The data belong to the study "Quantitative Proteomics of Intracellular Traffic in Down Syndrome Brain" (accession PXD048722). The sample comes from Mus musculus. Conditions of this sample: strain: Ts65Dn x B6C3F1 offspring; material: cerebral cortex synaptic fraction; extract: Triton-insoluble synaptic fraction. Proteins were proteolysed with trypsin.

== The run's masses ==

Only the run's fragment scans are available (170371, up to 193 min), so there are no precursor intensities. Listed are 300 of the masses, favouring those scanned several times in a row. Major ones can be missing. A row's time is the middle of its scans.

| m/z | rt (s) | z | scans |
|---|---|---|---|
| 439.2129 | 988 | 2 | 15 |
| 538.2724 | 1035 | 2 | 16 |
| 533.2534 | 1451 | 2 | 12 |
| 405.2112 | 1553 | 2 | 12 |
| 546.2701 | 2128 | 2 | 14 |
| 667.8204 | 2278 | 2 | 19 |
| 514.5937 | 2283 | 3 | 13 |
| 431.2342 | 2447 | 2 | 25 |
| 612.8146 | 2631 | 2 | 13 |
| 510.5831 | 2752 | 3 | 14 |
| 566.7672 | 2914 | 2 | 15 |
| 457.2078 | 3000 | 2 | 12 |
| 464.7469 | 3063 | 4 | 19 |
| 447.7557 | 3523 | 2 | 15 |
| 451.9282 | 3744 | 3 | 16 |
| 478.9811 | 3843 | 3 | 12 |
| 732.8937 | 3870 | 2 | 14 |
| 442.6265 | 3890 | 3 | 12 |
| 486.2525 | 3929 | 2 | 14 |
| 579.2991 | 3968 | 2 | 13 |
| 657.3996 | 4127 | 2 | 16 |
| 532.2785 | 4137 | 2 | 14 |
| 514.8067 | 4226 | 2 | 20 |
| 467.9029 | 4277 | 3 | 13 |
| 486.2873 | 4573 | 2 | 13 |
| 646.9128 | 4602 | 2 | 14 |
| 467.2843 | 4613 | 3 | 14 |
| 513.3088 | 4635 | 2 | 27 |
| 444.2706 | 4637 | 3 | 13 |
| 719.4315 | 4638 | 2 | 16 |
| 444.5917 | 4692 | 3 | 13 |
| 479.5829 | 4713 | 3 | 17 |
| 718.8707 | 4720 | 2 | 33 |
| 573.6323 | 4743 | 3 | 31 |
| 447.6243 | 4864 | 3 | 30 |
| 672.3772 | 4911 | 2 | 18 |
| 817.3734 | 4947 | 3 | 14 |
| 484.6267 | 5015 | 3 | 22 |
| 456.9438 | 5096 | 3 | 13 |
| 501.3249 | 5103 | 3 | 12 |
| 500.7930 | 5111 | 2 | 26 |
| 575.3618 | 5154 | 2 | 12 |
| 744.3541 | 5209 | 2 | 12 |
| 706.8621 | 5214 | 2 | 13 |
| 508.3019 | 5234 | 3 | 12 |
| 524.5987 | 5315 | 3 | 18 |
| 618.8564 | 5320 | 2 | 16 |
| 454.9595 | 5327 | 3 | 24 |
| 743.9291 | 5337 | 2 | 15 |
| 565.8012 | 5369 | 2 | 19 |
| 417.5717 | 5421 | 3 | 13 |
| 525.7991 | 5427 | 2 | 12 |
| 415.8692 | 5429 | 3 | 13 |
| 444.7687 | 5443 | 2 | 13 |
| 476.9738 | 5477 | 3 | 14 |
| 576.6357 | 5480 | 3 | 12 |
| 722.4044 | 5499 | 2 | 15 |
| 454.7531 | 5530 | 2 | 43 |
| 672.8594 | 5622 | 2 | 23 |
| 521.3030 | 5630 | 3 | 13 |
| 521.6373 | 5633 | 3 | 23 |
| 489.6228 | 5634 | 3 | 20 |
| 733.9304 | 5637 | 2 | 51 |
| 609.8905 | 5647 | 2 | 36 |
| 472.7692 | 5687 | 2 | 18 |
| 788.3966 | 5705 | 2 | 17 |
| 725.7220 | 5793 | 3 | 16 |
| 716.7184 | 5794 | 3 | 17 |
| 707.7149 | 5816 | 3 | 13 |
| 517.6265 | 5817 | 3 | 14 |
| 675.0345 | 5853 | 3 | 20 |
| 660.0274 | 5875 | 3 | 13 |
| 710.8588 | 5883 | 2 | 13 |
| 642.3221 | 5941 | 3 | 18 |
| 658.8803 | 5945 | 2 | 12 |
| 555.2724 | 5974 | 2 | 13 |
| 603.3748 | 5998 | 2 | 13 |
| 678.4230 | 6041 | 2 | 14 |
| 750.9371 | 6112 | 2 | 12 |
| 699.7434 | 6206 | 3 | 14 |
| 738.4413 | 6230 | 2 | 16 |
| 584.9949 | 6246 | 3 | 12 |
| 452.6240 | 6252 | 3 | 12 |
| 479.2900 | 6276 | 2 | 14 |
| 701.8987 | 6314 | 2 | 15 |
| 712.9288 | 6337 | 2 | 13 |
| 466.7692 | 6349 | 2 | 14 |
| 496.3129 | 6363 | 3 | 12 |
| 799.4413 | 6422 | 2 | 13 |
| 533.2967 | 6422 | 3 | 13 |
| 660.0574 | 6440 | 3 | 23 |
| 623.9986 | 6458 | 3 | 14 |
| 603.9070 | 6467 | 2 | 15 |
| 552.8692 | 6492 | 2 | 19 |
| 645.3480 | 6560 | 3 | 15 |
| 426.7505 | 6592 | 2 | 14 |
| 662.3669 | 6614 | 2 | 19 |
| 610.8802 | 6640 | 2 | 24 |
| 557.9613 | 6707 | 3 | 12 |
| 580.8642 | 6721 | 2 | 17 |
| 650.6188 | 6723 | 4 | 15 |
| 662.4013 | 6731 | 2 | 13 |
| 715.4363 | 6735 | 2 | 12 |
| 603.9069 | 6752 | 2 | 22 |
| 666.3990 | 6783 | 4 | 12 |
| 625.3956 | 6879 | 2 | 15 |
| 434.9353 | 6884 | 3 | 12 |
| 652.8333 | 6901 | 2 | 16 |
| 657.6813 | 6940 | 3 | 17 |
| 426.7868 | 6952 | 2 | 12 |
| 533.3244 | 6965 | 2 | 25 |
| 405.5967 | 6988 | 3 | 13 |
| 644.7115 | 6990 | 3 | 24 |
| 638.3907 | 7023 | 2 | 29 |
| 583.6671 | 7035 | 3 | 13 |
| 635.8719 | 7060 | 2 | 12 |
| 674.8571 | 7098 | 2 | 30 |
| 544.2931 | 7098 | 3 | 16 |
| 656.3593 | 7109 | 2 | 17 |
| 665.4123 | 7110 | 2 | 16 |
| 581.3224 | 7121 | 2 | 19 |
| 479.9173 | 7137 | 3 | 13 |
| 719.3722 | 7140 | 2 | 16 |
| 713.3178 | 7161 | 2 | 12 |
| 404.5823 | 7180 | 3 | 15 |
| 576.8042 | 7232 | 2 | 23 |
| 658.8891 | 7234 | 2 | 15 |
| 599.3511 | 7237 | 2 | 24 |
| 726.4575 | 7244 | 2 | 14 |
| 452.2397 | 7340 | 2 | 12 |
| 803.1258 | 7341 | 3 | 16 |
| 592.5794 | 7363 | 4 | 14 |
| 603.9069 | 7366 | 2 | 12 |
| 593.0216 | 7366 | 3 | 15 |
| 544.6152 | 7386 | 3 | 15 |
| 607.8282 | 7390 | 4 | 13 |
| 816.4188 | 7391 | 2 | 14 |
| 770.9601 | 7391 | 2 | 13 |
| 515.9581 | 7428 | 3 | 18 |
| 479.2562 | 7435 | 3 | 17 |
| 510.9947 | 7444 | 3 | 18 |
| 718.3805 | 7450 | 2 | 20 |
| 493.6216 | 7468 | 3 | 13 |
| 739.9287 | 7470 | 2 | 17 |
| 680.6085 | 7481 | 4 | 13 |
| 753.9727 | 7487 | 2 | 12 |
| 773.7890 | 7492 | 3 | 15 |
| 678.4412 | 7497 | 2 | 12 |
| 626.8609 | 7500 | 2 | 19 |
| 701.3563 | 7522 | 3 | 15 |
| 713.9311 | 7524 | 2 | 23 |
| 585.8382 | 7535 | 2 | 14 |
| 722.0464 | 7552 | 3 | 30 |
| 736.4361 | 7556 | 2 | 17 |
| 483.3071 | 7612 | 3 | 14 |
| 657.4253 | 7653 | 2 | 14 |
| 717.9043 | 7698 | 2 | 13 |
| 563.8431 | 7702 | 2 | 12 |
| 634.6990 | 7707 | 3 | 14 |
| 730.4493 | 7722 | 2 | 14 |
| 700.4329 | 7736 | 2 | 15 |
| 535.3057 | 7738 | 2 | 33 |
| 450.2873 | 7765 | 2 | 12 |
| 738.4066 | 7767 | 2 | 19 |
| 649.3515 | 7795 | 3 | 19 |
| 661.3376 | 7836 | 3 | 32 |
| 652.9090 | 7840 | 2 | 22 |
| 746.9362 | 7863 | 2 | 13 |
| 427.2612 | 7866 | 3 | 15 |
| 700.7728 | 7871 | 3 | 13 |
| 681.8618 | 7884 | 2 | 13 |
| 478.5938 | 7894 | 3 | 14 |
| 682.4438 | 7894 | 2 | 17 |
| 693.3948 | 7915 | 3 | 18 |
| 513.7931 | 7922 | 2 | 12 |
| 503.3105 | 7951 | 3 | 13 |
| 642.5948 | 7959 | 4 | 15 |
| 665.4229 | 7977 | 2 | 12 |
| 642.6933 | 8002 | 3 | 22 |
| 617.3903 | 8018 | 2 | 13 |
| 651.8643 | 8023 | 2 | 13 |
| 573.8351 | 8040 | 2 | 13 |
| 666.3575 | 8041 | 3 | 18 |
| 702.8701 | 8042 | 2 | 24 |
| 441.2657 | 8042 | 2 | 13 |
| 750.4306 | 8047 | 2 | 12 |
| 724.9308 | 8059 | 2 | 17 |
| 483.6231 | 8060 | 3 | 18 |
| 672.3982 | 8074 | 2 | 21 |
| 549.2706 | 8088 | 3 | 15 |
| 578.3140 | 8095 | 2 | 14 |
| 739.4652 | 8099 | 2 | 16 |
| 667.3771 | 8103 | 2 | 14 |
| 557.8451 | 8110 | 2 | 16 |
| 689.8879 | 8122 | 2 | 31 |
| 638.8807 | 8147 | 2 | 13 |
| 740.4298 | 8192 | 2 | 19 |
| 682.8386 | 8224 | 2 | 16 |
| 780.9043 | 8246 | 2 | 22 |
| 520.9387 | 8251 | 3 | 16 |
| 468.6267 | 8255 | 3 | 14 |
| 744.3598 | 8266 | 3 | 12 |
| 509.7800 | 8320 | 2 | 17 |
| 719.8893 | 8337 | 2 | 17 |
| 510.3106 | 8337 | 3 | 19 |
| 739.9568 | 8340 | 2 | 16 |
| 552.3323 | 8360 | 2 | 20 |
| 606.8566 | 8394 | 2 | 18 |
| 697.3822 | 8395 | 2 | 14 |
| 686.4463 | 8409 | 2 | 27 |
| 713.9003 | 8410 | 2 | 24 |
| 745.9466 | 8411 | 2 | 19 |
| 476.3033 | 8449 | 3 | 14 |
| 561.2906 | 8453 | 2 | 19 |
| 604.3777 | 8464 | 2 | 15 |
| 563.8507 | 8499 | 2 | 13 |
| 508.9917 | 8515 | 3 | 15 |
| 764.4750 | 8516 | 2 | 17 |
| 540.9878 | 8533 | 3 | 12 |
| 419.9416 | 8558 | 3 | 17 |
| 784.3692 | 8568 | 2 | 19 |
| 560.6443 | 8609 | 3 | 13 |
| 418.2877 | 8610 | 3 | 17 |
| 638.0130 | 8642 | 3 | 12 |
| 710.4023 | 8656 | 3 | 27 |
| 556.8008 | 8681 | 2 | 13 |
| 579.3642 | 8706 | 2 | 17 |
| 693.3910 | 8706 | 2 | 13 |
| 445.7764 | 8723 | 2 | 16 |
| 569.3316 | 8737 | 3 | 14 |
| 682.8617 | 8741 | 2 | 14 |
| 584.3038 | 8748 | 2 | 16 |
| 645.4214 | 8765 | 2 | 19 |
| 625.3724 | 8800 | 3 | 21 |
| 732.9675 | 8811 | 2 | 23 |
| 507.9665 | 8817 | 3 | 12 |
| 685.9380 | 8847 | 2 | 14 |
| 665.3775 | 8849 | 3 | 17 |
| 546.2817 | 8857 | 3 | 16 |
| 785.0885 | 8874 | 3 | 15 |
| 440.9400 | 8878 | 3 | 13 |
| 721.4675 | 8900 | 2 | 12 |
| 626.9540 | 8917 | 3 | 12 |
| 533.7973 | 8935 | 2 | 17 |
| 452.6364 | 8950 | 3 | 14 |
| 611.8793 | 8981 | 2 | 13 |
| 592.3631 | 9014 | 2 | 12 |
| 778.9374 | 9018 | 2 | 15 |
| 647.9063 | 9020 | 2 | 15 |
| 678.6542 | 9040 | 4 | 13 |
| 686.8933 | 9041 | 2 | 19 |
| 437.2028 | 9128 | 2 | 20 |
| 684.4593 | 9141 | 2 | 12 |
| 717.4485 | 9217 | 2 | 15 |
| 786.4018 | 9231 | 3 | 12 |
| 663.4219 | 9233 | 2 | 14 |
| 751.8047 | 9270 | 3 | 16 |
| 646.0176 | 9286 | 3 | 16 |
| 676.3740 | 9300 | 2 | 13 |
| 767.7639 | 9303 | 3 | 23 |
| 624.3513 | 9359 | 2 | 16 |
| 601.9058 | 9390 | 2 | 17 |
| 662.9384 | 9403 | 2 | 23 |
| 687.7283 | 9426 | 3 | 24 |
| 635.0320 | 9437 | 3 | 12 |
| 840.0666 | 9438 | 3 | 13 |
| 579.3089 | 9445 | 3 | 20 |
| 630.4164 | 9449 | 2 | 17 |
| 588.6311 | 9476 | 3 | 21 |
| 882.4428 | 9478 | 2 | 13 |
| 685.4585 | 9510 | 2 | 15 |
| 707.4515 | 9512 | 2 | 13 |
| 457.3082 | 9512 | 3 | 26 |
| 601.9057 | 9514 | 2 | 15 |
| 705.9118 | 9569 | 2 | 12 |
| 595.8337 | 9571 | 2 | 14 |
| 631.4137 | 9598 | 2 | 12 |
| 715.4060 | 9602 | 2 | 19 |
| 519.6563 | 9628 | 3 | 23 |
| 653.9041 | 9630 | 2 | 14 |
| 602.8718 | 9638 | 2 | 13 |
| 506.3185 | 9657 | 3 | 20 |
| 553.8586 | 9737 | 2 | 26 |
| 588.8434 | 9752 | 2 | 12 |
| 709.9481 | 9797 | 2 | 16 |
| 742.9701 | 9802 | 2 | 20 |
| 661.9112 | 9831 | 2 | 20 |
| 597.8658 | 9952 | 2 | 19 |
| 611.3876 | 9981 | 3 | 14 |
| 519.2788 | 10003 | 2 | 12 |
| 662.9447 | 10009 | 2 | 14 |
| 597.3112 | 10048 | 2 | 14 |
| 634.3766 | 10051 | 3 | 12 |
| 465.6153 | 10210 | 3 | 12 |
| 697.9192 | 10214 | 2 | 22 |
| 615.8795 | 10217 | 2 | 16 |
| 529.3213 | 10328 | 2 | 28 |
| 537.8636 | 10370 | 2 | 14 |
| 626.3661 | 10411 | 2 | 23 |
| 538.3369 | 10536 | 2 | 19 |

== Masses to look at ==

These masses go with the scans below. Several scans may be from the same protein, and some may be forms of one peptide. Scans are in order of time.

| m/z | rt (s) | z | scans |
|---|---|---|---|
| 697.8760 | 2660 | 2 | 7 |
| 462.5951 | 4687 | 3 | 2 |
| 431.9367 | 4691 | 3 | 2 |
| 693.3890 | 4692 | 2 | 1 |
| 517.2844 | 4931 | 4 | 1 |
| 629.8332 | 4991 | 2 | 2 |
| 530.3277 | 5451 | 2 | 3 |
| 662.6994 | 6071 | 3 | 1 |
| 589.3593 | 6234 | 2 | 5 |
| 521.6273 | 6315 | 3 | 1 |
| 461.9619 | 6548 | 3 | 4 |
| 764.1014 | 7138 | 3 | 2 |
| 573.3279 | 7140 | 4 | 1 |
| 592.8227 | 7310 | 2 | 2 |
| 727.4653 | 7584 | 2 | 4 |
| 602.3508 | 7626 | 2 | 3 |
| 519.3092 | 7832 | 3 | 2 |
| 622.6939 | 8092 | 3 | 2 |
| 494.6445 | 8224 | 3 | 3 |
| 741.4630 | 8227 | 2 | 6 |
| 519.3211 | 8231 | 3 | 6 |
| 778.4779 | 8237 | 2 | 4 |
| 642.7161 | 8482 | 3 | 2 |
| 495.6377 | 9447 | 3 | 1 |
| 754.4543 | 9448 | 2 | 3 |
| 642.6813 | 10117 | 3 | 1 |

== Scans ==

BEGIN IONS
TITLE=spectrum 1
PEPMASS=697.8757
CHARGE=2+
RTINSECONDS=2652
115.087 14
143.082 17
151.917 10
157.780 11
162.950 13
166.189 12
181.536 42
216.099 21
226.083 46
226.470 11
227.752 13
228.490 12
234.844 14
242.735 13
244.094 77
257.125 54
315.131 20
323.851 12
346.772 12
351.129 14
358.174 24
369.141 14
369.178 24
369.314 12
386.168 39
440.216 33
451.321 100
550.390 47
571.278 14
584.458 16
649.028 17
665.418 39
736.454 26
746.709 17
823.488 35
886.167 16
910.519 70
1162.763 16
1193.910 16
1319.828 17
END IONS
Fragment matches: {"451.32": "y1+ +K(+304.21)", "550.39": "y2+ +V", "665.42": "y3+ +D", "315.13": "b3+ +(+42.01)-NGT"}
Candidate: (+42.01)-NGTLSQSDVK(+304.21)
Match confidence: 90%
From: RIKEN cDNA 4921524L21 gene (4921524L21Rik, Q9D5T2)

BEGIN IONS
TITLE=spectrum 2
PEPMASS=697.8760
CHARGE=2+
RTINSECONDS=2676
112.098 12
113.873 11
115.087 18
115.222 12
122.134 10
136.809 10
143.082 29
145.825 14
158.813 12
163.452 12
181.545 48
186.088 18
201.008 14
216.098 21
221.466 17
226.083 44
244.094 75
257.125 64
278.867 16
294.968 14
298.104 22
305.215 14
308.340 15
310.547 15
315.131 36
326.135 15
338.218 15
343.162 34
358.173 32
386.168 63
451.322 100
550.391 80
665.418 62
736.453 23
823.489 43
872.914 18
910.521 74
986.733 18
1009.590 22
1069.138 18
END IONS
Same precursor as scan 1 and at about the same time. Recurring here: scan 1's b3+, y1+, y2+ and y3+.
Fragment matches: {"451.32": "y1+ +K(+304.21)", "550.39": "y2+ +V", "665.42": "y3+ +D", "315.13": "b3+ +(+42.01)-NGT", "298.10": "b3-NH3+", "186.09": "a2+", "305.22": "tag ion"}
Candidate: (+42.01)-NGTLSQSDVK(+304.21)
Match confidence: 90%
From: RIKEN cDNA 4921524L21 gene (4921524L21Rik, Q9D5T2)

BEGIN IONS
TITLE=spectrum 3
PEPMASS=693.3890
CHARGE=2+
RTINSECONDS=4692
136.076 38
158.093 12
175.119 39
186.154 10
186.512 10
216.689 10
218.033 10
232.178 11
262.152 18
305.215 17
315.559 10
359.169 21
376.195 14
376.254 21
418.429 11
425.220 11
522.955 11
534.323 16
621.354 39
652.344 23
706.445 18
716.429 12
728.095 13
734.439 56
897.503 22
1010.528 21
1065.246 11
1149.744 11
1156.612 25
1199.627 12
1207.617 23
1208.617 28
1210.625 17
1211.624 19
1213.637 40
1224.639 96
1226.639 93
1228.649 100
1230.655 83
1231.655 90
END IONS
Fragment matches: {"175.12": "y1+ +R", "262.15": "y2+ +S", "376.20": "y3+ +N", "652.34": "y5+ +YI", "1010.53": "y9+", "376.25": "b1+ +(+304.21)-A", "534.32": "b3+ +AS", "621.35": "b4+ +S", "734.44": "b5+ +I", "897.50": "b6+ +Y", "158.09": "y1-NH3+", "359.17": "y3-NH3+", "716.43": "b5-H2O+", "706.45": "a5+", "136.08": "Y immonium", "305.22": "tag ion"}
Candidate: (+304.21)-AASSIYINSR
Match confidence: 99%
From: Calpain-5 (Capn5, O08688)

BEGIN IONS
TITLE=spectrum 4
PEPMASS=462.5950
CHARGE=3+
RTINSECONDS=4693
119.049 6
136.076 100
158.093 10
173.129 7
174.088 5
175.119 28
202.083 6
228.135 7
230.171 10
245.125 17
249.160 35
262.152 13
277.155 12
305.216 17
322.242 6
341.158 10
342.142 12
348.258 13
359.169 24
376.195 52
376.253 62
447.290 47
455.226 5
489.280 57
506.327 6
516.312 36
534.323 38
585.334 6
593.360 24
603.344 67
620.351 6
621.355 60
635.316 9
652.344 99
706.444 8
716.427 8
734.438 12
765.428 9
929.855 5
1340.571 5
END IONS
Same neutral mass as scan 3, at another charge and at about the same time. The peaks in common include that scan's b1+, b3+, b4+, b5+, y1+, y2+, y3+ and y5+.
Fragment matches: {"175.12": "y1+ +R", "262.15": "y2+ +S", "376.20": "y3+ +N", "489.28": "y4+ +I", "652.34": "y5+ +Y", "765.43": "y6+ +I", "376.25": "b1+ +(+304.21)-A", "447.29": "b2+ +A", "534.32": "b3+ +S", "621.36": "b4+ +S", "734.44": "b5+ +I", "158.09": "y1-NH3+", "245.13": "y2-NH3+", "359.17": "y3-NH3+", "635.32": "y5-NH3+", "516.31": "b3-H2O+", "603.34": "b4-H2O+", "716.43": "b5-H2O+", "348.26": "a1+", "506.33": "a3+", "593.36": "a4+", "706.44": "a5+", "174.09": "internal-NS-CO", "202.08": "internal-NS", "228.14": "internal-IN", "249.16": "internal-IY-CO", "277.16": "internal-IY", "136.08": "Y immonium", "305.22": "tag ion"}
Candidate: (+304.21)-AASSIYINSR
Match confidence: 99%
From: Calpain-5 (Capn5, O08688)

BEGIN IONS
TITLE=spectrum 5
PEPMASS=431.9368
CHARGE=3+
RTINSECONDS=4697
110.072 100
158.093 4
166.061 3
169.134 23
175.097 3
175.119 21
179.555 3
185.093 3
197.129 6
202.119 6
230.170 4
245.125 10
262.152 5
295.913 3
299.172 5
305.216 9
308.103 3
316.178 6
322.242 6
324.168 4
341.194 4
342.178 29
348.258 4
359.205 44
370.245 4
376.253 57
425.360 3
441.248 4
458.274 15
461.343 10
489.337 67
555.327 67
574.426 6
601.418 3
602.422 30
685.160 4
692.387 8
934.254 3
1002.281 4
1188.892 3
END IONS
Fragment matches: {"175.12": "y1+ +R", "262.15": "y2+ +S", "359.21": "y3+ +P", "458.27": "y4+ +V", "555.33": "y5+ +P", "692.39": "y6+ +H", "376.25": "b1+ +(+304.21)-A", "489.34": "b2+ +L", "602.42": "b3+ +L", "370.25": "b4++ +H", "158.09": "y1-NH3+", "245.13": "y2-NH3+", "341.19": "y3-H2O+", "342.18": "y3-NH3+", "441.25": "y4-NH3+", "348.26": "a1+", "461.34": "a2+", "574.43": "a3+", "169.13": "internal-PV-CO", "185.09": "internal-PS", "197.13": "internal-PV", "110.07": "H immonium", "305.22": "tag ion"}
Candidate: (+304.21)-ALLHPVPSR
Match confidence: 99%
From: Elongator complex protein 5 (Elp5, Q99L85)

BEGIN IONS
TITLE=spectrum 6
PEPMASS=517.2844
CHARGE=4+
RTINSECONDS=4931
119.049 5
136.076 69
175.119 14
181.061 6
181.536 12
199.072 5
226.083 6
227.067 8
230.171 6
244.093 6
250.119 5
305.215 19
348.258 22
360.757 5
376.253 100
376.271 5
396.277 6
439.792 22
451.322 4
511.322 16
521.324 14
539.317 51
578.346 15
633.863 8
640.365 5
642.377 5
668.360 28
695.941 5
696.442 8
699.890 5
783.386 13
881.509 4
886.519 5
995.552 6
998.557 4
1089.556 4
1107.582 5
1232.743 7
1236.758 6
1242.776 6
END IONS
Fragment matches: {"175.12": "y1+ +R", "360.76": "y3++ +LK(+304.21)", "396.28": "y4++ +A", "439.79": "y5++ +S", "521.32": "y6++ +Y", "578.35": "y7++ +N", "642.38": "y8++ +Q", "699.89": "y9++ +D", "376.25": "b1+ +(+304.21)-A", "539.32": "b2+ +Y", "668.36": "b3+ +E", "783.39": "b4+ +D", "633.86": "y8-NH3++", "348.26": "a1+", "511.32": "a2+", "640.37": "a3+", "244.09": "internal-DQ", "136.08": "Y immonium", "305.22": "tag ion"}
Candidate: (+304.21)-AYEDQNYSALK(+304.21)R
Match confidence: 99%
From: Calpain-5 (Capn5, O08688)

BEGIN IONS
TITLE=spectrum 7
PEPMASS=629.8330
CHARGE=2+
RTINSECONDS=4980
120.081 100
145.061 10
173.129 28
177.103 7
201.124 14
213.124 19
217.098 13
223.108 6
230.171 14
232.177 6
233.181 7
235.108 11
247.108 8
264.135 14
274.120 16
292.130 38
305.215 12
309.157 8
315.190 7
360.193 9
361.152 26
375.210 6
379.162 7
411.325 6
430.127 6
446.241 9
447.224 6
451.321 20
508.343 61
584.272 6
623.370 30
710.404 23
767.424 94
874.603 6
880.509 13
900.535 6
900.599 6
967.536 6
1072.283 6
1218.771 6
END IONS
Fragment matches: {"451.32": "y1+ +K(+304.21)", "508.34": "y2+ +G", "623.37": "y3+ +D", "710.40": "y4+ +S", "767.42": "y5+ +G", "880.51": "y6+ +L", "967.54": "y7+ +S", "145.06": "b2+ +SG", "292.13": "b3+ +F", "379.16": "b4+ +S", "375.21": "y5-H2O++", "274.12": "b3-H2O+", "361.15": "b4-H2O+", "264.14": "a3+", "173.13": "internal-SL-CO", "201.12": "internal-SL", "217.10": "internal-FS-H2O", "235.11": "internal-FS", "120.08": "F immonium", "305.22": "tag ion"}
Candidate: SGFSLGSDGK(+304.21)
Match confidence: 99%
From: Prolow-density lipoprotein receptor-related protein 1 (Lrp1, Q91ZX7)

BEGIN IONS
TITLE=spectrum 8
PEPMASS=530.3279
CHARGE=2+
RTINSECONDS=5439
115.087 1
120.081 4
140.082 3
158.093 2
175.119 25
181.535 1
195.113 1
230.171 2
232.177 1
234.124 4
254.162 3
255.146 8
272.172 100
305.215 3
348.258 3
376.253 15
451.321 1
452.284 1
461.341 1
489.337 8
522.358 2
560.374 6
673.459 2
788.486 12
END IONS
Fragment matches: {"175.12": "y1+ +R", "272.17": "y2+ +P", "376.25": "b1+ +(+304.21)-A", "489.34": "b2+ +I", "560.37": "b3+ +A", "673.46": "b4+ +L", "788.49": "b5+ +D", "158.09": "y1-NH3+", "254.16": "y2-H2O+", "255.15": "y2-NH3+", "348.26": "a1+", "461.34": "a2+", "305.22": "tag ion"}
Candidate: (+304.21)-AIALDPR
Match confidence: 99%
From: Prolow-density lipoprotein receptor-related protein 1 (Lrp1, Q91ZX7) (or a close relative)

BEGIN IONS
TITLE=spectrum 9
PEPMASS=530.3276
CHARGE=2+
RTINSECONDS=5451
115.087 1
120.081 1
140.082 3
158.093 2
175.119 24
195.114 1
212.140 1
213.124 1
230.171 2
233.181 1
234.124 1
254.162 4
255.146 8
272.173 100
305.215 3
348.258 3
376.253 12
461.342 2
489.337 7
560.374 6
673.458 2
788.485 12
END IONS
The same precursor as scan 8 and at about the same time. Shared peaks include that scan's b1+, b2+, b3+, b4+, b5+, y1+ and y2+.
Fragment matches: {"175.12": "y1+ +R", "272.17": "y2+ +P", "376.25": "b1+ +(+304.21)-A", "489.34": "b2+ +I", "560.37": "b3+ +A", "673.46": "b4+ +L", "788.49": "b5+ +D", "158.09": "y1-NH3+", "254.16": "y2-H2O+", "255.15": "y2-NH3+", "348.26": "a1+", "461.34": "a2+", "305.22": "tag ion"}
Candidate: (+304.21)-AIALDPR
Match confidence: 99%
From: Prolow-density lipoprotein receptor-related protein 1 (Lrp1, Q91ZX7) (or a close relative)

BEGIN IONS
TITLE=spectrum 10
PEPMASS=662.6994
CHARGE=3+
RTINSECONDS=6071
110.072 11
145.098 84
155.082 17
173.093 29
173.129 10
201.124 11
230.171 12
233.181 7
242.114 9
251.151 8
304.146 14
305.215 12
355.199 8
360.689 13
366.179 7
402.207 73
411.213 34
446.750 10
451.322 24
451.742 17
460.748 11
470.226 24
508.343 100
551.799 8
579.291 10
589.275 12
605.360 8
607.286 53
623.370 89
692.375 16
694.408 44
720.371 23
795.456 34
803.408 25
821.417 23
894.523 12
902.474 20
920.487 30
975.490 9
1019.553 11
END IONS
Fragment matches: {"451.32": "y1+ +K(+304.21)", "508.34": "y2+ +G", "623.37": "y3+ +D", "694.41": "y4+ +A", "795.46": "y5+ +T", "894.52": "y6+ +V", "173.09": "b2+ +TA", "605.36": "y3-H2O+", "155.08": "b2-H2O+", "975.49": "b10-H2O+", "145.10": "a2+", "173.13": "internal-SL-CO", "201.12": "internal-SL", "242.11": "internal-PGS", "251.15": "internal-HI", "355.20": "internal-PGSL", "366.18": "internal-LDH", "470.23": "internal-PGSLD", "607.29": "internal-PGSLDH", "110.07": "H immonium", "305.22": "tag ion"}
Candidate: TAPGSLDHITVVTADGK(+304.21)
Match confidence: 90%
From: Ribosome-recycling factor, mitochondrial (Mrrf, Q9D6S7)

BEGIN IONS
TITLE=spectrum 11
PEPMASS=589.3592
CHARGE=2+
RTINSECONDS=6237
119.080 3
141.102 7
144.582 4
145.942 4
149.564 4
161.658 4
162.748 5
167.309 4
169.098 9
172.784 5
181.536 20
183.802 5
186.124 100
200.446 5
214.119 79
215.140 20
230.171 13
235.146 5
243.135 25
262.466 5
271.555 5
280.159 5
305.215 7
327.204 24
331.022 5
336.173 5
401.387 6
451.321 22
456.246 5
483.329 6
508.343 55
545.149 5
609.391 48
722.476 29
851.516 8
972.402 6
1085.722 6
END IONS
Fragment matches: {"451.32": "y1+ +K(+304.21)", "508.34": "y2+ +G", "609.39": "y3+ +T", "722.48": "y4+ +L", "851.52": "y5+ +E", "214.12": "b2+ +NV", "327.20": "b3+ +L", "456.25": "b4+ +E", "186.12": "a2+", "215.14": "internal-LT", "243.14": "internal-LE", "305.22": "tag ion"}
Candidate: NVLELTGK(+304.21)
Match confidence: 99%
From: Glutamine amidotransferase-like class 1 domain-containing protein 3, mitochondrial (Gatd3, Q9D172)

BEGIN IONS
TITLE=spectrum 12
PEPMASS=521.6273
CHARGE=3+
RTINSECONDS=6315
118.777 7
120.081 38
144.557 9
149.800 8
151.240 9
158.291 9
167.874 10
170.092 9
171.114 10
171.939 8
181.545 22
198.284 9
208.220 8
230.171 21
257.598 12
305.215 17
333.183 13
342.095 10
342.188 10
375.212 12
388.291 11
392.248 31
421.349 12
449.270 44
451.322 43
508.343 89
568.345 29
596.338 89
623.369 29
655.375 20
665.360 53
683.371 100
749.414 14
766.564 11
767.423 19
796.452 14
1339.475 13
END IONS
Compared with scan 7, this peptide measures about 304.21 Da heavier. Shared peaks include scan 7's y1+, y2+, y3+ and y5+. Shifted by that mass: scan 7's b2+ to 449.27, b3+ to 596.34, b4+ to 683.37.
Fragment matches: {"451.32": "y1+ +K(+304.21)", "508.34": "y2+ +G", "623.37": "y3+ +D", "767.42": "y5+ +GS", "392.25": "b1+ +(+304.21)-S", "449.27": "b2+ +G", "596.34": "b3+ +F", "683.37": "b4+ +S", "796.45": "b5+ +L", "749.41": "y5-H2O+", "375.21": "y5-H2O++", "665.36": "b4-H2O+", "568.35": "a3+", "655.38": "a4+", "171.11": "internal-LG", "120.08": "F immonium", "305.22": "tag ion"}
Candidate: (+304.21)-SGFSLGSDGK(+304.21)
Match confidence: 99%
From: Prolow-density lipoprotein receptor-related protein 1 (Lrp1, Q91ZX7)

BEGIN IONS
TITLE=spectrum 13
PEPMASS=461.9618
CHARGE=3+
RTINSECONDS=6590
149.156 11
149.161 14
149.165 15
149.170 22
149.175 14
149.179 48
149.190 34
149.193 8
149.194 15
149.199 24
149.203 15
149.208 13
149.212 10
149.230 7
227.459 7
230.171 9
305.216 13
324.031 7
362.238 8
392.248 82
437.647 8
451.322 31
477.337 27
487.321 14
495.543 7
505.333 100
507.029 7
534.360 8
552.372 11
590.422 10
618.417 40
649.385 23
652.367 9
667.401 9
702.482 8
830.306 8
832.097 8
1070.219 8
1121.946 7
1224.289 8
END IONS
Fragment matches: {"451.32": "y1+ +K(+304.21)", "552.37": "y2+ +T", "667.40": "y3+ +D", "392.25": "b1+ +(+304.21)-S", "505.33": "b2+ +I", "618.42": "b3+ +I", "534.36": "y2-H2O+", "649.39": "y3-H2O+", "487.32": "b2-H2O+", "477.34": "a2+", "590.42": "a3+", "305.22": "tag ion"}
Candidate: (+304.21)-SIIVDTK(+304.21)
Match confidence: 98%
From: Prolow-density lipoprotein receptor-related protein 1 (Lrp1, Q91ZX7)

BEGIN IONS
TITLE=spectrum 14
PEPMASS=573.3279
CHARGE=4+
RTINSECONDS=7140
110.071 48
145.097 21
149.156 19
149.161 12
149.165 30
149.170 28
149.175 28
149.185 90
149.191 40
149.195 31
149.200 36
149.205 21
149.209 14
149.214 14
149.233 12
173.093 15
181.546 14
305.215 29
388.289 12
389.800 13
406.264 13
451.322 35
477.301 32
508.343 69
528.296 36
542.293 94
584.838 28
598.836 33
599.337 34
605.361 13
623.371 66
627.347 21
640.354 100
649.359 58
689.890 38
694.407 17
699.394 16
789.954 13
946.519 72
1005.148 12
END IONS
Relative to scan 10, the neutral mass is about 304.21 Da heavier. Recurring here: that scan's y1+, y2+, y3+ and y4+. Moved by the same mass: scan 10's b2+ to 477.30.
Fragment matches: {"451.32": "y1+ +K(+304.21)", "508.34": "y2+ +G", "623.37": "y3+ +D", "694.41": "y4+ +A", "406.26": "b1+ +(+304.21)-T", "477.30": "b2+ +A", "946.52": "b7+", "542.29": "b8++ +H", "598.84": "b9++ +I", "649.36": "b10++ +T", "605.36": "y3-H2O+", "640.35": "b10-H2O++", "689.89": "b11-H2O++", "789.95": "b13-H2O++", "145.10": "internal-TA-CO", "173.09": "internal-TA", "110.07": "H immonium", "305.22": "tag ion", "599.34": "b9++ isotope"}
Candidate: (+304.21)-TAPGSLDHITVVTADGK(+304.21)
Match confidence: 99%
From: Ribosome-recycling factor, mitochondrial (Mrrf, Q9D6S7)

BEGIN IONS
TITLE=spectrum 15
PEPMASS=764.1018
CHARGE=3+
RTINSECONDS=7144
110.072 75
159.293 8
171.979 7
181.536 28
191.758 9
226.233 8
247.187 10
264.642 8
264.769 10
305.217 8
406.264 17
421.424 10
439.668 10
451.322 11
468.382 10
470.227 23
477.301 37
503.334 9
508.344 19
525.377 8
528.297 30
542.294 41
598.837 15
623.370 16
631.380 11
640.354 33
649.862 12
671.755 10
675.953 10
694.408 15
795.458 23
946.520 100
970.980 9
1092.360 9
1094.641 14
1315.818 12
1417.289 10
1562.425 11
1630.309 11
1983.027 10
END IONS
Same neutral mass as scan 14, in a different charge state and at about the same time. Shared peaks include scan 14's b2+, b7+, b8++, b9++, y1+, y2+, y3+ and y4+.
Fragment matches: {"451.32": "y1+ +K(+304.21)", "508.34": "y2+ +G", "623.37": "y3+ +D", "694.41": "y4+ +A", "795.46": "y5+ +T", "1094.64": "y8+ +TVV", "406.26": "b1+ +(+304.21)-T", "477.30": "b2+ +A", "631.38": "b4+ +PG", "946.52": "b7+ +SLD", "542.29": "b8++ +H", "598.84": "b9++ +I", "640.35": "b10-H2O++", "470.23": "internal-PGSLD", "110.07": "H immonium", "305.22": "tag ion"}
Candidate: (+304.21)-TAPGSLDHITVVTADGK(+304.21)
Match confidence: 99%
From: Ribosome-recycling factor, mitochondrial (Mrrf, Q9D6S7)

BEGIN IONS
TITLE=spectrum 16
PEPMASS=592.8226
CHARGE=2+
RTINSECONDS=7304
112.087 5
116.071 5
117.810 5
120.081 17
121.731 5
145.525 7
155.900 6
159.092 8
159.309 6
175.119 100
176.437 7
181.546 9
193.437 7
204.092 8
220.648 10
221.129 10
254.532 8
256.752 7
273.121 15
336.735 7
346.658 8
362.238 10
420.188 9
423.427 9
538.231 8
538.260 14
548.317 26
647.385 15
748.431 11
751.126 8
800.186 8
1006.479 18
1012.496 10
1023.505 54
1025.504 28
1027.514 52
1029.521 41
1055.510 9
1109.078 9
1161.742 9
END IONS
Fragment matches: {"175.12": "y1+ +R", "538.26": "y4+ +TFD", "362.24": "b1+ +(+304.21)-G", "548.32": "b2+ +W", "647.39": "b3+ +V", "748.43": "b4+ +T", "273.12": "y2-NH3+", "420.19": "y3-NH3+", "112.09": "R-NH3 immonium", "120.08": "F immonium", "159.09": "W immonium"}
Candidate: (+304.21)-GWVTFDR
Match confidence: 60%
From: Serrate RNA effector molecule homolog (Srrt, Q99MR6), if the peptide is right

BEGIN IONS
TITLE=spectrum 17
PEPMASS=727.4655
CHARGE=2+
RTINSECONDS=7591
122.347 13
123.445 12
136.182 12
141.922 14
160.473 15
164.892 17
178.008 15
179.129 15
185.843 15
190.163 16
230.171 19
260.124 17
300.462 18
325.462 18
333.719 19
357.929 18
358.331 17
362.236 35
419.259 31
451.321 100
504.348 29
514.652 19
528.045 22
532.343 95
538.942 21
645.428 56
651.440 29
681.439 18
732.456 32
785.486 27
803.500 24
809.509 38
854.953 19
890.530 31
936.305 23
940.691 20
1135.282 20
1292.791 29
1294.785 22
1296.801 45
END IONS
Fragment matches: {"451.32": "y1+ +K(+304.21)", "651.44": "y3+ +SI", "809.51": "y5+ +SA", "362.24": "b1+ +(+304.21)-G", "419.26": "b2+ +G", "532.34": "b3+ +L", "645.43": "b4+ +I", "732.46": "b5+ +S", "803.50": "b6+ +A", "890.53": "b7+ +S", "785.49": "b6-H2O+", "504.35": "a3+"}
Candidate: (+304.21)-GGLISASIK(+304.21)
Match confidence: 99%
From: Calpain-5 (Capn5, O08688)

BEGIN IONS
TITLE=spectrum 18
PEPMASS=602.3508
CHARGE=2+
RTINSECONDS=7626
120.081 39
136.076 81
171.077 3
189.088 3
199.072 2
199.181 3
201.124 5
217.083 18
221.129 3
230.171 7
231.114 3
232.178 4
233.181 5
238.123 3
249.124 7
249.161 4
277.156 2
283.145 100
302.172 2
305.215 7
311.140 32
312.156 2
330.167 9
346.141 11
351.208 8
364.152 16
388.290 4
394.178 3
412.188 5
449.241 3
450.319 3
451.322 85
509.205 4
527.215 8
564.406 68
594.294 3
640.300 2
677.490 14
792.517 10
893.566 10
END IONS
Fragment matches: {"451.32": "y1+ +K(+304.21)", "564.41": "y2+ +I", "677.49": "y3+ +I", "792.52": "y4+ +D", "893.57": "y5+ +T", "311.14": "b2+ +YF", "412.19": "b3+ +T", "527.22": "b4+ +D", "640.30": "b5+ +I", "394.18": "b3-H2O+", "509.21": "b4-H2O+", "283.15": "a2+", "189.09": "internal-TD-CO", "199.07": "internal-TD-H2O", "217.08": "internal-TD", "221.13": "internal-FT-CO", "231.11": "internal-FT-H2O", "249.12": "internal-FT", "312.16": "internal-TDI-H2O", "330.17": "internal-TDI", "346.14": "internal-FTD-H2O", "364.15": "internal-FTD", "120.08": "F immonium", "136.08": "Y immonium", "305.22": "tag ion"}
Candidate: YFTDIIK(+304.21)
Match confidence: 98%
From: Calpain-5 (Capn5, O08688)

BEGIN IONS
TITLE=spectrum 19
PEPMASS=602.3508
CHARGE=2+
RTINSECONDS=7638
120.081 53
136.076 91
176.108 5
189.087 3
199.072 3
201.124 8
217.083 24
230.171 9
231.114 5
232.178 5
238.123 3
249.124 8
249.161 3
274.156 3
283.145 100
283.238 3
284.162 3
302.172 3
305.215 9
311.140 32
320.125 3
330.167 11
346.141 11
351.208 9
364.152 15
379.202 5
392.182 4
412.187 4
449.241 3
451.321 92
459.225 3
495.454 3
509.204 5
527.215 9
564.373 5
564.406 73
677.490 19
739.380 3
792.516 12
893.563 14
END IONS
The same precursor as scan 18 and at about the same time. The peaks in common include scan 18's b2+, b3+, b4+, y1+, y2+, y3+, y4+ and y5+.
Fragment matches: {"451.32": "y1+ +K(+304.21)", "564.41": "y2+ +I", "677.49": "y3+ +I", "792.52": "y4+ +D", "893.56": "y5+ +T", "311.14": "b2+ +YF", "412.19": "b3+ +T", "527.22": "b4+ +D", "509.20": "b4-H2O+", "283.15": "a2+", "189.09": "internal-TD-CO", "199.07": "internal-TD-H2O", "217.08": "internal-TD", "231.11": "internal-FT-H2O", "249.12": "internal-FT", "330.17": "internal-TDI", "346.14": "internal-FTD-H2O", "364.15": "internal-FTD", "120.08": "F immonium", "136.08": "Y immonium", "305.22": "tag ion"}
Candidate: YFTDIIK(+304.21)
Match confidence: 98%
From: Calpain-5 (Capn5, O08688)

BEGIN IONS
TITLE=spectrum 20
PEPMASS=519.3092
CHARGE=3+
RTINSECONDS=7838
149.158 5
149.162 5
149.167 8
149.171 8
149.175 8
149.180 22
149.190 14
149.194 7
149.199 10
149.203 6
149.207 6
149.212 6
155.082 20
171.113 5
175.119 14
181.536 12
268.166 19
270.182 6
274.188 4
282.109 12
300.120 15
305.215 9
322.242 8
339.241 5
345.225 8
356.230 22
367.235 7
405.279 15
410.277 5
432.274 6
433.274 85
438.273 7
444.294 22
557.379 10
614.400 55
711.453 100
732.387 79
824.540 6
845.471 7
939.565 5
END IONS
Fragment matches: {"175.12": "y1+ +R", "274.19": "y2+ +V", "345.23": "y3+ +A", "444.29": "y4+ +V", "557.38": "y5+ +I", "614.40": "y6+ +G", "711.45": "y7+ +P", "356.23": "y7++", "824.54": "y8+ +L", "939.57": "y9+ +D", "433.27": "b1+ +(+304.21)-Q", "732.39": "b4+ +PSD", "845.47": "b5+ +L", "405.28": "a1+", "155.08": "internal-PG", "171.11": "internal-GI", "268.17": "internal-LPG", "270.18": "internal-GIV", "282.11": "internal-PSD-H2O", "300.12": "internal-PSD", "367.24": "internal-PGIV", "438.27": "internal-PGIVA", "305.22": "tag ion"}
Candidate: (+304.21)-QPSDLPGIVAVR
Match confidence: 99%
From: Calpain-5 (Capn5, O08688)

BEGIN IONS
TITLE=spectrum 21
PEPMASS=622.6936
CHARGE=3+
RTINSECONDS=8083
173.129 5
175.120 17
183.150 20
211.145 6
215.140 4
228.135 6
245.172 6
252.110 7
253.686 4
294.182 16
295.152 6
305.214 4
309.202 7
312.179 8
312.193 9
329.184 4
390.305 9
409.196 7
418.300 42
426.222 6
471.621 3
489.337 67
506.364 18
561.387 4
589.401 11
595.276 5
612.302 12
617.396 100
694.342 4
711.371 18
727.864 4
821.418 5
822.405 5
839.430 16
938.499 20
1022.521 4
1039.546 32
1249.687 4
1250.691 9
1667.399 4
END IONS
Fragment matches: {"175.12": "y1+ +R", "312.18": "y2+ +H", "426.22": "y3+ +N", "612.30": "y4+ +W", "711.37": "y5+ +V", "839.43": "y6+ +Q", "938.50": "y7+ +V", "1039.55": "y8+ +T", "1249.69": "y10+ +PI", "418.30": "b1+ +(+304.21)-L", "489.34": "b2+ +A", "617.40": "b3+ +Q", "295.15": "y2-NH3+", "409.20": "y3-NH3+", "595.28": "y4-NH3+", "694.34": "y5-NH3+", "822.41": "y6-NH3+", "1022.52": "y8-NH3+", "390.31": "a1+", "589.40": "a3+", "183.15": "internal-PI-CO", "211.15": "internal-PI", "215.14": "internal-IT", "228.14": "internal-VQ", "252.11": "internal-NH", "294.18": "internal-PIT-H2O", "312.19": "internal-PIT", "329.18": "internal-TVQ", "305.21": "tag ion"}
Candidate: (+304.21)-LAQPITVQVWNHR
Match confidence: 99%
From: Calpain-5 (Capn5, O08688)

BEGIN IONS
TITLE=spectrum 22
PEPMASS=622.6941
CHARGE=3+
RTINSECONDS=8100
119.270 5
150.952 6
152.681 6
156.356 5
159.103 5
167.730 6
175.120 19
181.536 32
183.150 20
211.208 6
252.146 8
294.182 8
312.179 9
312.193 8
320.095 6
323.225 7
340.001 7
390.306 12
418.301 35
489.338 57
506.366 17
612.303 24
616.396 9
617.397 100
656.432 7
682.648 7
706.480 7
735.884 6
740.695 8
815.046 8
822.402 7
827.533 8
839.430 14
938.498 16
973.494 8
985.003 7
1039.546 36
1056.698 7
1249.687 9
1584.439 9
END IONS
The same precursor as scan 21 and at about the same time. Recurring here: scan 21's b3+, y1+, y2+, y4+, y6+, y7+, y8+ and y10+.
Fragment matches: {"175.12": "y1+ +R", "312.18": "y2+ +H", "612.30": "y4+ +WN", "839.43": "y6+ +QV", "938.50": "y7+ +V", "1039.55": "y8+ +T", "1249.69": "y10+ +PI", "418.30": "b1+ +(+304.21)-L", "489.34": "b2+ +A", "617.40": "b3+ +Q", "827.53": "b5+ +PI", "822.40": "y6-NH3+", "390.31": "a1+", "294.18": "internal-PIT-H2O", "312.19": "internal-PIT"}
Candidate: (+304.21)-LAQPITVQVWNHR
Match confidence: 99%
From: Calpain-5 (Capn5, O08688)

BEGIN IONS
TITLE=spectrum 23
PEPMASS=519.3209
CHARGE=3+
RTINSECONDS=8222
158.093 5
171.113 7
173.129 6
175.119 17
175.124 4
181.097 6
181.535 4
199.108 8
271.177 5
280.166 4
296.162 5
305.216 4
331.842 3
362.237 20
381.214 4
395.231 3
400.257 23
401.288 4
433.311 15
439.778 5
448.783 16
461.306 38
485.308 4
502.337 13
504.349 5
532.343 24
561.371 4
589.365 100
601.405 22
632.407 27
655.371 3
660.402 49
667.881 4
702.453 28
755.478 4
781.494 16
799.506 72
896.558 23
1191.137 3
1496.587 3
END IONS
Fragment matches: {"175.12": "y1+ +R", "401.29": "y3+ +LL", "502.34": "y4+ +T", "601.41": "y5+ +V", "702.45": "y6+ +T", "799.51": "y7+ +P", "400.26": "y7++", "896.56": "y8+ +P", "448.78": "y8++", "362.24": "b1+ +(+304.21)-G", "461.31": "b2+ +V", "532.34": "b3+ +A", "589.37": "b4+ +G", "660.40": "b5+ +A", "158.09": "y1-NH3+", "271.18": "y2-NH3+", "485.31": "y4-NH3+", "781.49": "y7-H2O+", "439.78": "y8-H2O++", "433.31": "a2+", "504.35": "a3+", "561.37": "a4+", "632.41": "a5+", "171.11": "internal-VA", "181.10": "internal-PT-H2O", "199.11": "internal-PT", "296.16": "internal-PPT", "395.23": "internal-PPTV", "305.22": "tag ion"}
Candidate: (+304.21)-GVAGAPPTVTLLR
Match confidence: 99%
From: Prolow-density lipoprotein receptor-related protein 1 (Lrp1, Q91ZX7)

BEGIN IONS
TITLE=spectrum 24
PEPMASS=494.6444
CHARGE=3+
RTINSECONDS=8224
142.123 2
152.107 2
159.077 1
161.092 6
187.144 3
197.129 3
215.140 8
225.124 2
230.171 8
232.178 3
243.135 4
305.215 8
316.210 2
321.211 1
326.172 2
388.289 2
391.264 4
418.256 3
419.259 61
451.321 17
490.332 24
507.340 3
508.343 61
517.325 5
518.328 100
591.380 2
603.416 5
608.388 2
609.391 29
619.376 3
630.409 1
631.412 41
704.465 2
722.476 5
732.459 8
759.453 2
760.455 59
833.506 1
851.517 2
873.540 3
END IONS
Compared with scan 11, this peptide measures about 304.21 Da heavier. Recurring here: scan 11's y1+, y2+, y3+, y4+ and y5+. Shifted by that mass: scan 11's b2+ to 518.33, b3+ to 631.41, b4+ to 760.46.
Fragment matches: {"451.32": "y1+ +K(+304.21)", "508.34": "y2+ +G", "609.39": "y3+ +T", "722.48": "y4+ +L", "851.52": "y5+ +E", "419.26": "b1+ +(+304.21)-N", "518.33": "b2+ +V", "631.41": "b3+ +L", "760.46": "b4+ +E", "873.54": "b5+ +L", "591.38": "y3-H2O+", "704.47": "y4-H2O+", "833.51": "y5-H2O+", "391.26": "a1+", "490.33": "a2+", "603.42": "a3+", "732.46": "a4+", "159.08": "internal-TG", "187.14": "internal-LT-CO", "197.13": "internal-LT-H2O", "215.14": "internal-LT", "225.12": "internal-LE-H2O", "243.14": "internal-LE", "305.22": "tag ion"}
Candidate: (+304.21)-NVLELTGK(+304.21)
Match confidence: 99%
From: Glutamine amidotransferase-like class 1 domain-containing protein 3, mitochondrial (Gatd3, Q9D172)

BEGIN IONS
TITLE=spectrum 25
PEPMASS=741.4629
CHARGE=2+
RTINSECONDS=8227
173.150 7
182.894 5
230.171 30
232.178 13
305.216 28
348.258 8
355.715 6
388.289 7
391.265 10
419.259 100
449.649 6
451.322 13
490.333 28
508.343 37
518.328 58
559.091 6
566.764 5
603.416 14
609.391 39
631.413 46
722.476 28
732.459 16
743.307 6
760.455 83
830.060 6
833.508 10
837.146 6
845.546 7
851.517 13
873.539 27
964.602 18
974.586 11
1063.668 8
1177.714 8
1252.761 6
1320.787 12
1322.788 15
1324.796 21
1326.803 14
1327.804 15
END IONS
Same neutral mass as scan 24, in a different charge state and at about the same time. Recurring here: that scan's b3+, b4+, b5+, y1+, y2+, y3+, y4+ and y5+.
Fragment matches: {"451.32": "y1+ +K(+304.21)", "508.34": "y2+ +G", "609.39": "y3+ +T", "722.48": "y4+ +L", "851.52": "y5+ +E", "964.60": "y6+ +L", "1063.67": "y7+ +V", "419.26": "b1+ +(+304.21)-N", "518.33": "b2+ +V", "631.41": "b3+ +L", "760.46": "b4+ +E", "873.54": "b5+ +L", "974.59": "b6+ +T", "833.51": "y5-H2O+", "391.27": "a1+", "490.33": "a2+", "603.42": "a3+", "845.55": "a5+", "732.46": "precursor-H2O++", "305.22": "tag ion"}
Candidate: (+304.21)-NVLELTGK(+304.21)
Match confidence: 99%
From: Glutamine amidotransferase-like class 1 domain-containing protein 3, mitochondrial (Gatd3, Q9D172)

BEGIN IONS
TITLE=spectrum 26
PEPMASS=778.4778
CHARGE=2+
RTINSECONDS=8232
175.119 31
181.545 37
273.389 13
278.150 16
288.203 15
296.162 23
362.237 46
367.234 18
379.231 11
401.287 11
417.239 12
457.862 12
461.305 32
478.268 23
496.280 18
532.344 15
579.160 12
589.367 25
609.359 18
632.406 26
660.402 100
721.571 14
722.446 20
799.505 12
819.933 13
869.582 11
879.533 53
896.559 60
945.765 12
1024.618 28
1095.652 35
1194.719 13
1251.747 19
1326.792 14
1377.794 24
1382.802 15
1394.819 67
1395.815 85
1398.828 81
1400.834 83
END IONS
Same neutral mass as scan 23, in a different charge state and at about the same time. Shared peaks include that scan's b2+, b3+, b4+, b5+, y1+, y3+, y7+ and y8+.
Fragment matches: {"175.12": "y1+ +R", "288.20": "y2+ +L", "401.29": "y3+ +L", "799.51": "y7+", "896.56": "y8+ +P", "1024.62": "y10+ +GA", "1095.65": "y11+ +A", "1194.72": "y12+ +V", "362.24": "b1+ +(+304.21)-G", "461.31": "b2+ +V", "532.34": "b3+ +A", "589.37": "b4+ +G", "660.40": "b5+ +A", "879.53": "y8-NH3+", "632.41": "a5+", "278.15": "internal-PPT-H2O", "296.16": "internal-PPT", "496.28": "internal-PPTVT", "609.36": "internal-PPTVTL"}
Candidate: (+304.21)-GVAGAPPTVTLLR
Match confidence: 99%
From: Prolow-density lipoprotein receptor-related protein 1 (Lrp1, Q91ZX7)

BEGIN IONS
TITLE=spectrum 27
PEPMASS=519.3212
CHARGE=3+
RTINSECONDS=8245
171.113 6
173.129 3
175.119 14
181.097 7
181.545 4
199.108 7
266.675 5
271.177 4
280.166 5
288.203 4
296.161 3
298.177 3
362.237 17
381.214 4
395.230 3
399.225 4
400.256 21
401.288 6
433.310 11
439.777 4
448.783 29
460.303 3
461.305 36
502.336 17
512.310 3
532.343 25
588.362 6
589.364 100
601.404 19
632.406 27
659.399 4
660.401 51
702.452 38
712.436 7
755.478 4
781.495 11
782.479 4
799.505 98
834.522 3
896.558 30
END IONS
Same neutral mass as scan 26, in a different charge state and at about the same time. Shared peaks include that scan's b3+, b4+, b5+, y1+, y2+, y3+, y7+ and y8+.
Fragment matches: {"175.12": "y1+ +R", "288.20": "y2+ +L", "401.29": "y3+ +L", "502.34": "y4+ +T", "601.40": "y5+ +V", "702.45": "y6+ +T", "799.51": "y7+ +P", "400.26": "y7++", "896.56": "y8+ +P", "448.78": "y8++", "362.24": "b1+ +(+304.21)-G", "461.31": "b2+ +V", "532.34": "b3+ +A", "589.36": "b4+ +G", "660.40": "b5+ +A", "271.18": "y2-NH3+", "781.50": "y7-H2O+", "782.48": "y7-NH3+", "439.78": "y8-H2O++", "433.31": "a2+", "632.41": "a5+", "171.11": "internal-VA", "181.10": "internal-PT-H2O", "199.11": "internal-PT", "280.17": "internal-PTV-H2O", "296.16": "internal-PPT", "298.18": "internal-PTV", "395.23": "internal-PPTV", "399.23": "internal-PTVT", "512.31": "internal-PTVTL"}
Candidate: (+304.21)-GVAGAPPTVTLLR
Match confidence: 99%
From: Prolow-density lipoprotein receptor-related protein 1 (Lrp1, Q91ZX7)

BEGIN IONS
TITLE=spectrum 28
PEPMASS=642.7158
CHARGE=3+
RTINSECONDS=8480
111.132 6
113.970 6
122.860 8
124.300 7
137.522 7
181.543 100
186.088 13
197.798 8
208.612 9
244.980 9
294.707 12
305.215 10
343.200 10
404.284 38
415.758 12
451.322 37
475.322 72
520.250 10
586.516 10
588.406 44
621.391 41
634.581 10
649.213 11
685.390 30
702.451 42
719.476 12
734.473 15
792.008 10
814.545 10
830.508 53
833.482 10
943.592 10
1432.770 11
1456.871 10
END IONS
Fragment matches: {"451.32": "y1+ +K(+304.21)", "685.39": "y3+ +SM(+15.99)", "343.20": "y3++", "404.28": "b1+ +(+304.21)-V", "475.32": "b2+ +A", "588.41": "b3+ +L", "702.45": "b4+ +N", "830.51": "b5+ +Q", "943.59": "b6+ +I", "621.39": "y3-CH4SO+", "734.47": "y4-CH4SO+", "186.09": "internal-GQ", "305.22": "tag ion"}
Candidate: (+304.21)-VALNQIGQISM(+15.99)K(+304.21)
Match confidence: 99%
From: Ribosome-recycling factor, mitochondrial (Mrrf, Q9D6S7)

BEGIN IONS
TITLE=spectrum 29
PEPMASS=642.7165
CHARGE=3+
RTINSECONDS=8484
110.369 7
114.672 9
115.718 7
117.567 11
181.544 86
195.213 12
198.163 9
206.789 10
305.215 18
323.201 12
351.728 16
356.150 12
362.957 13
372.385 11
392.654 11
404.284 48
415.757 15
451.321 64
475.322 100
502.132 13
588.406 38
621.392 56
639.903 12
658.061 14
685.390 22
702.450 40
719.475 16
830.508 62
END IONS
Same precursor as scan 28 and at about the same time. The peaks in common include that scan's b1+, b2+, b3+, b4+, b5+, y1+ and y3+.
Fragment matches: {"451.32": "y1+ +K(+304.21)", "685.39": "y3+ +SM(+15.99)", "404.28": "b1+ +(+304.21)-V", "475.32": "b2+ +A", "588.41": "b3+ +L", "702.45": "b4+ +N", "830.51": "b5+ +Q", "621.39": "y3-CH4SO+", "305.22": "tag ion"}
Candidate: (+304.21)-VALNQIGQISM(+15.99)K(+304.21)
Match confidence: 99%
From: Ribosome-recycling factor, mitochondrial (Mrrf, Q9D6S7)

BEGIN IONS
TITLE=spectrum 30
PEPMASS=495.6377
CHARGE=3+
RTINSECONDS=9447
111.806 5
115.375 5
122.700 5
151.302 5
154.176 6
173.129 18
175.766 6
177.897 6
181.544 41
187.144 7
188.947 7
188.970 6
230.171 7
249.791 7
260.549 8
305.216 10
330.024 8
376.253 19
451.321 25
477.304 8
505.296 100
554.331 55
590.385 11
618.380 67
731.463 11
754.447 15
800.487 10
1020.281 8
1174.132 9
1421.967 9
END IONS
Fragment matches: {"451.32": "y1+ +K(+304.21)", "554.33": "y2+ +C", "754.45": "y4+ +SL", "376.25": "b1+ +(+304.21)-A", "505.30": "b2+ +E", "618.38": "b3+ +I", "731.46": "b4+ +I", "800.49": "b5-H2O+", "477.30": "a2+", "590.39": "a3+", "305.22": "tag ion"}
Candidate: (+304.21)-AEIISLCK(+304.21)
Match confidence: 99%
From: Serrate RNA effector molecule homolog (Srrt, Q99MR6)

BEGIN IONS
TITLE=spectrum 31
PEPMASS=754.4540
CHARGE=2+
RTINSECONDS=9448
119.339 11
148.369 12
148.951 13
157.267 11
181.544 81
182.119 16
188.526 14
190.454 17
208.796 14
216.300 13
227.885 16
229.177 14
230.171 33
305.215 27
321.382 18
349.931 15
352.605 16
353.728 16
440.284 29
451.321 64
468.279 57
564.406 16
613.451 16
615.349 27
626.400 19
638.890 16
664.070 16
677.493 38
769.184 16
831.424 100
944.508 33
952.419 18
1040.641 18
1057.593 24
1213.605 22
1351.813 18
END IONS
Compared with scan 18, this peptide measures about 304.21 Da heavier. Recurring here: that scan's y1+, y2+ and y3+. Moved by the same mass: scan 18's b2+ to 615.35, b4+ to 831.42, b5+ to 944.51.
Fragment matches: {"451.32": "y1+ +K(+304.21)", "564.41": "y2+ +I", "677.49": "y3+ +I", "1040.64": "y6+ +FTD", "468.28": "b1+ +(+304.21)-Y", "615.35": "b2+ +F", "831.42": "b4+ +TD", "944.51": "b5+ +I", "1057.59": "b6+ +I", "440.28": "a1+", "305.22": "tag ion"}
Candidate: (+304.21)-YFTDIIK(+304.21)
Match confidence: 98%
From: Calpain-5 (Capn5, O08688)

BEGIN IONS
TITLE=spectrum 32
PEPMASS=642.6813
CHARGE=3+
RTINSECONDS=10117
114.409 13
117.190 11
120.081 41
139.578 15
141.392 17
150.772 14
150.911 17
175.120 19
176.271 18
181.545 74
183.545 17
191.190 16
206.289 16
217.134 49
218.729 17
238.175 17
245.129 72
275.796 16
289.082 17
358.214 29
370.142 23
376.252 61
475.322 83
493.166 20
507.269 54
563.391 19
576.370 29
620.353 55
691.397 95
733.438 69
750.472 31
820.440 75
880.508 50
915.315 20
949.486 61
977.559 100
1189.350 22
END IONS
Fragment matches: {"175.12": "y1+ +R", "507.27": "y4+ +FAN", "620.35": "y5+ +I", "733.44": "y6+ +L", "880.51": "y7+ +F", "977.56": "y8+ +P", "376.25": "b1+ +(+304.21)-A", "475.32": "b2+ +V", "576.37": "b3+ +T", "691.40": "b4+ +D", "820.44": "b5+ +E", "949.49": "b6+ +E", "217.13": "internal-PF-CO", "245.13": "internal-PF", "358.21": "internal-PFL", "120.08": "F immonium"}
Candidate: (+304.21)-AVTDEEPFLIFANR
Match confidence: 99%
From: Prolow-density lipoprotein receptor-related protein 1 (Lrp1, Q91ZX7)

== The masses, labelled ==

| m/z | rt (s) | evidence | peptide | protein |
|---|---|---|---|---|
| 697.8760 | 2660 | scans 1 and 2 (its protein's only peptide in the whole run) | (+42.01)-NGTLSQSDVK(+304.21) | RIKEN cDNA 4921524L21 gene (Q9D5T2) (rests on one peptide) |
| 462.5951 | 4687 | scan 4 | (+304.21)-AASSIYINSR | Capn5 |
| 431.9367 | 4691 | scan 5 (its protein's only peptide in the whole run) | (+304.21)-ALLHPVPSR | Elp5 (rests on one peptide) |
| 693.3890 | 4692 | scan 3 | (+304.21)-AASSIYINSR | Capn5 |
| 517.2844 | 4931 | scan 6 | (+304.21)-AYEDQNYSALK(+304.21)R | Capn5 |
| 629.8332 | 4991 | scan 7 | SGFSLGSDGK(+304.21) | Lrp1 |
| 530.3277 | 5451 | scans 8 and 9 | (+304.21)-AIALDPR | Lrp1 (or a close relative) |
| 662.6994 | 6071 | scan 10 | TAPGSLDHITVVTADGK(+304.21) | Mrrf |
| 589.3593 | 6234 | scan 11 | NVLELTGK(+304.21) | Gatd3 |
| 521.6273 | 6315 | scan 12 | (+304.21)-SGFSLGSDGK(+304.21) | Lrp1 |
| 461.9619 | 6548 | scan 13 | (+304.21)-SIIVDTK(+304.21) | Lrp1 |
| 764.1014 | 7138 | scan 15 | (+304.21)-TAPGSLDHITVVTADGK(+304.21) | Mrrf |
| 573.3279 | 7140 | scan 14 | (+304.21)-TAPGSLDHITVVTADGK(+304.21) | Mrrf |
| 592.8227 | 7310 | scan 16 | (+304.21)-GWVTFDR (uncertain) | Srrt, if the peptide is right |
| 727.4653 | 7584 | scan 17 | (+304.21)-GGLISASIK(+304.21) | Capn5 |
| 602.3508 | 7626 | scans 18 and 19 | YFTDIIK(+304.21) | Capn5 |
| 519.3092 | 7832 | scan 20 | (+304.21)-QPSDLPGIVAVR | Capn5 |
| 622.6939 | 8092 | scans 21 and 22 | (+304.21)-LAQPITVQVWNHR | Capn5 |
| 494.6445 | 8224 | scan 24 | (+304.21)-NVLELTGK(+304.21) | Gatd3 |
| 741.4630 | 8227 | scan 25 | (+304.21)-NVLELTGK(+304.21) | Gatd3 |
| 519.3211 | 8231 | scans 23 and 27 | (+304.21)-GVAGAPPTVTLLR | Lrp1 |
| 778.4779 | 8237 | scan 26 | (+304.21)-GVAGAPPTVTLLR | Lrp1 |
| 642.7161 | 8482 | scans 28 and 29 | (+304.21)-VALNQIGQISM(+15.99)K(+304.21) | Mrrf |
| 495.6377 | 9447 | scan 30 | (+304.21)-AEIISLCK(+304.21) | Srrt |
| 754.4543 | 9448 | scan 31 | (+304.21)-YFTDIIK(+304.21) | Capn5 |
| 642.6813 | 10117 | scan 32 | (+304.21)-AVTDEEPFLIFANR | Lrp1 |

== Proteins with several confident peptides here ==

- Scans 3, 4, 6, 17, 18, 19, 20, 21, 22 and 31: 6 peptides of Calpain-5 (Capn5, O08688). These scans cover residues 7-18, 225-233, 333-339, 446-455, 573-585 and 619-630 of its 640 residues.
- Scans 7, 8, 9, 12, 13, 23, 26, 27 and 32: 5 peptides of Prolow-density lipoprotein receptor-related protein 1 (Lrp1, Q91ZX7). These scans cover residues 509-518, 772-784, 1392-1398, 3024-3037 and 3182-3188 of its 4545 residues. 1 of the peptides could also come from a close relative.
- Scans 10, 14, 15, 28 and 29: 2 peptides of Ribosome-recycling factor, mitochondrial (Mrrf, Q9D6S7). These scans cover residues 111-139 of its 262 residues.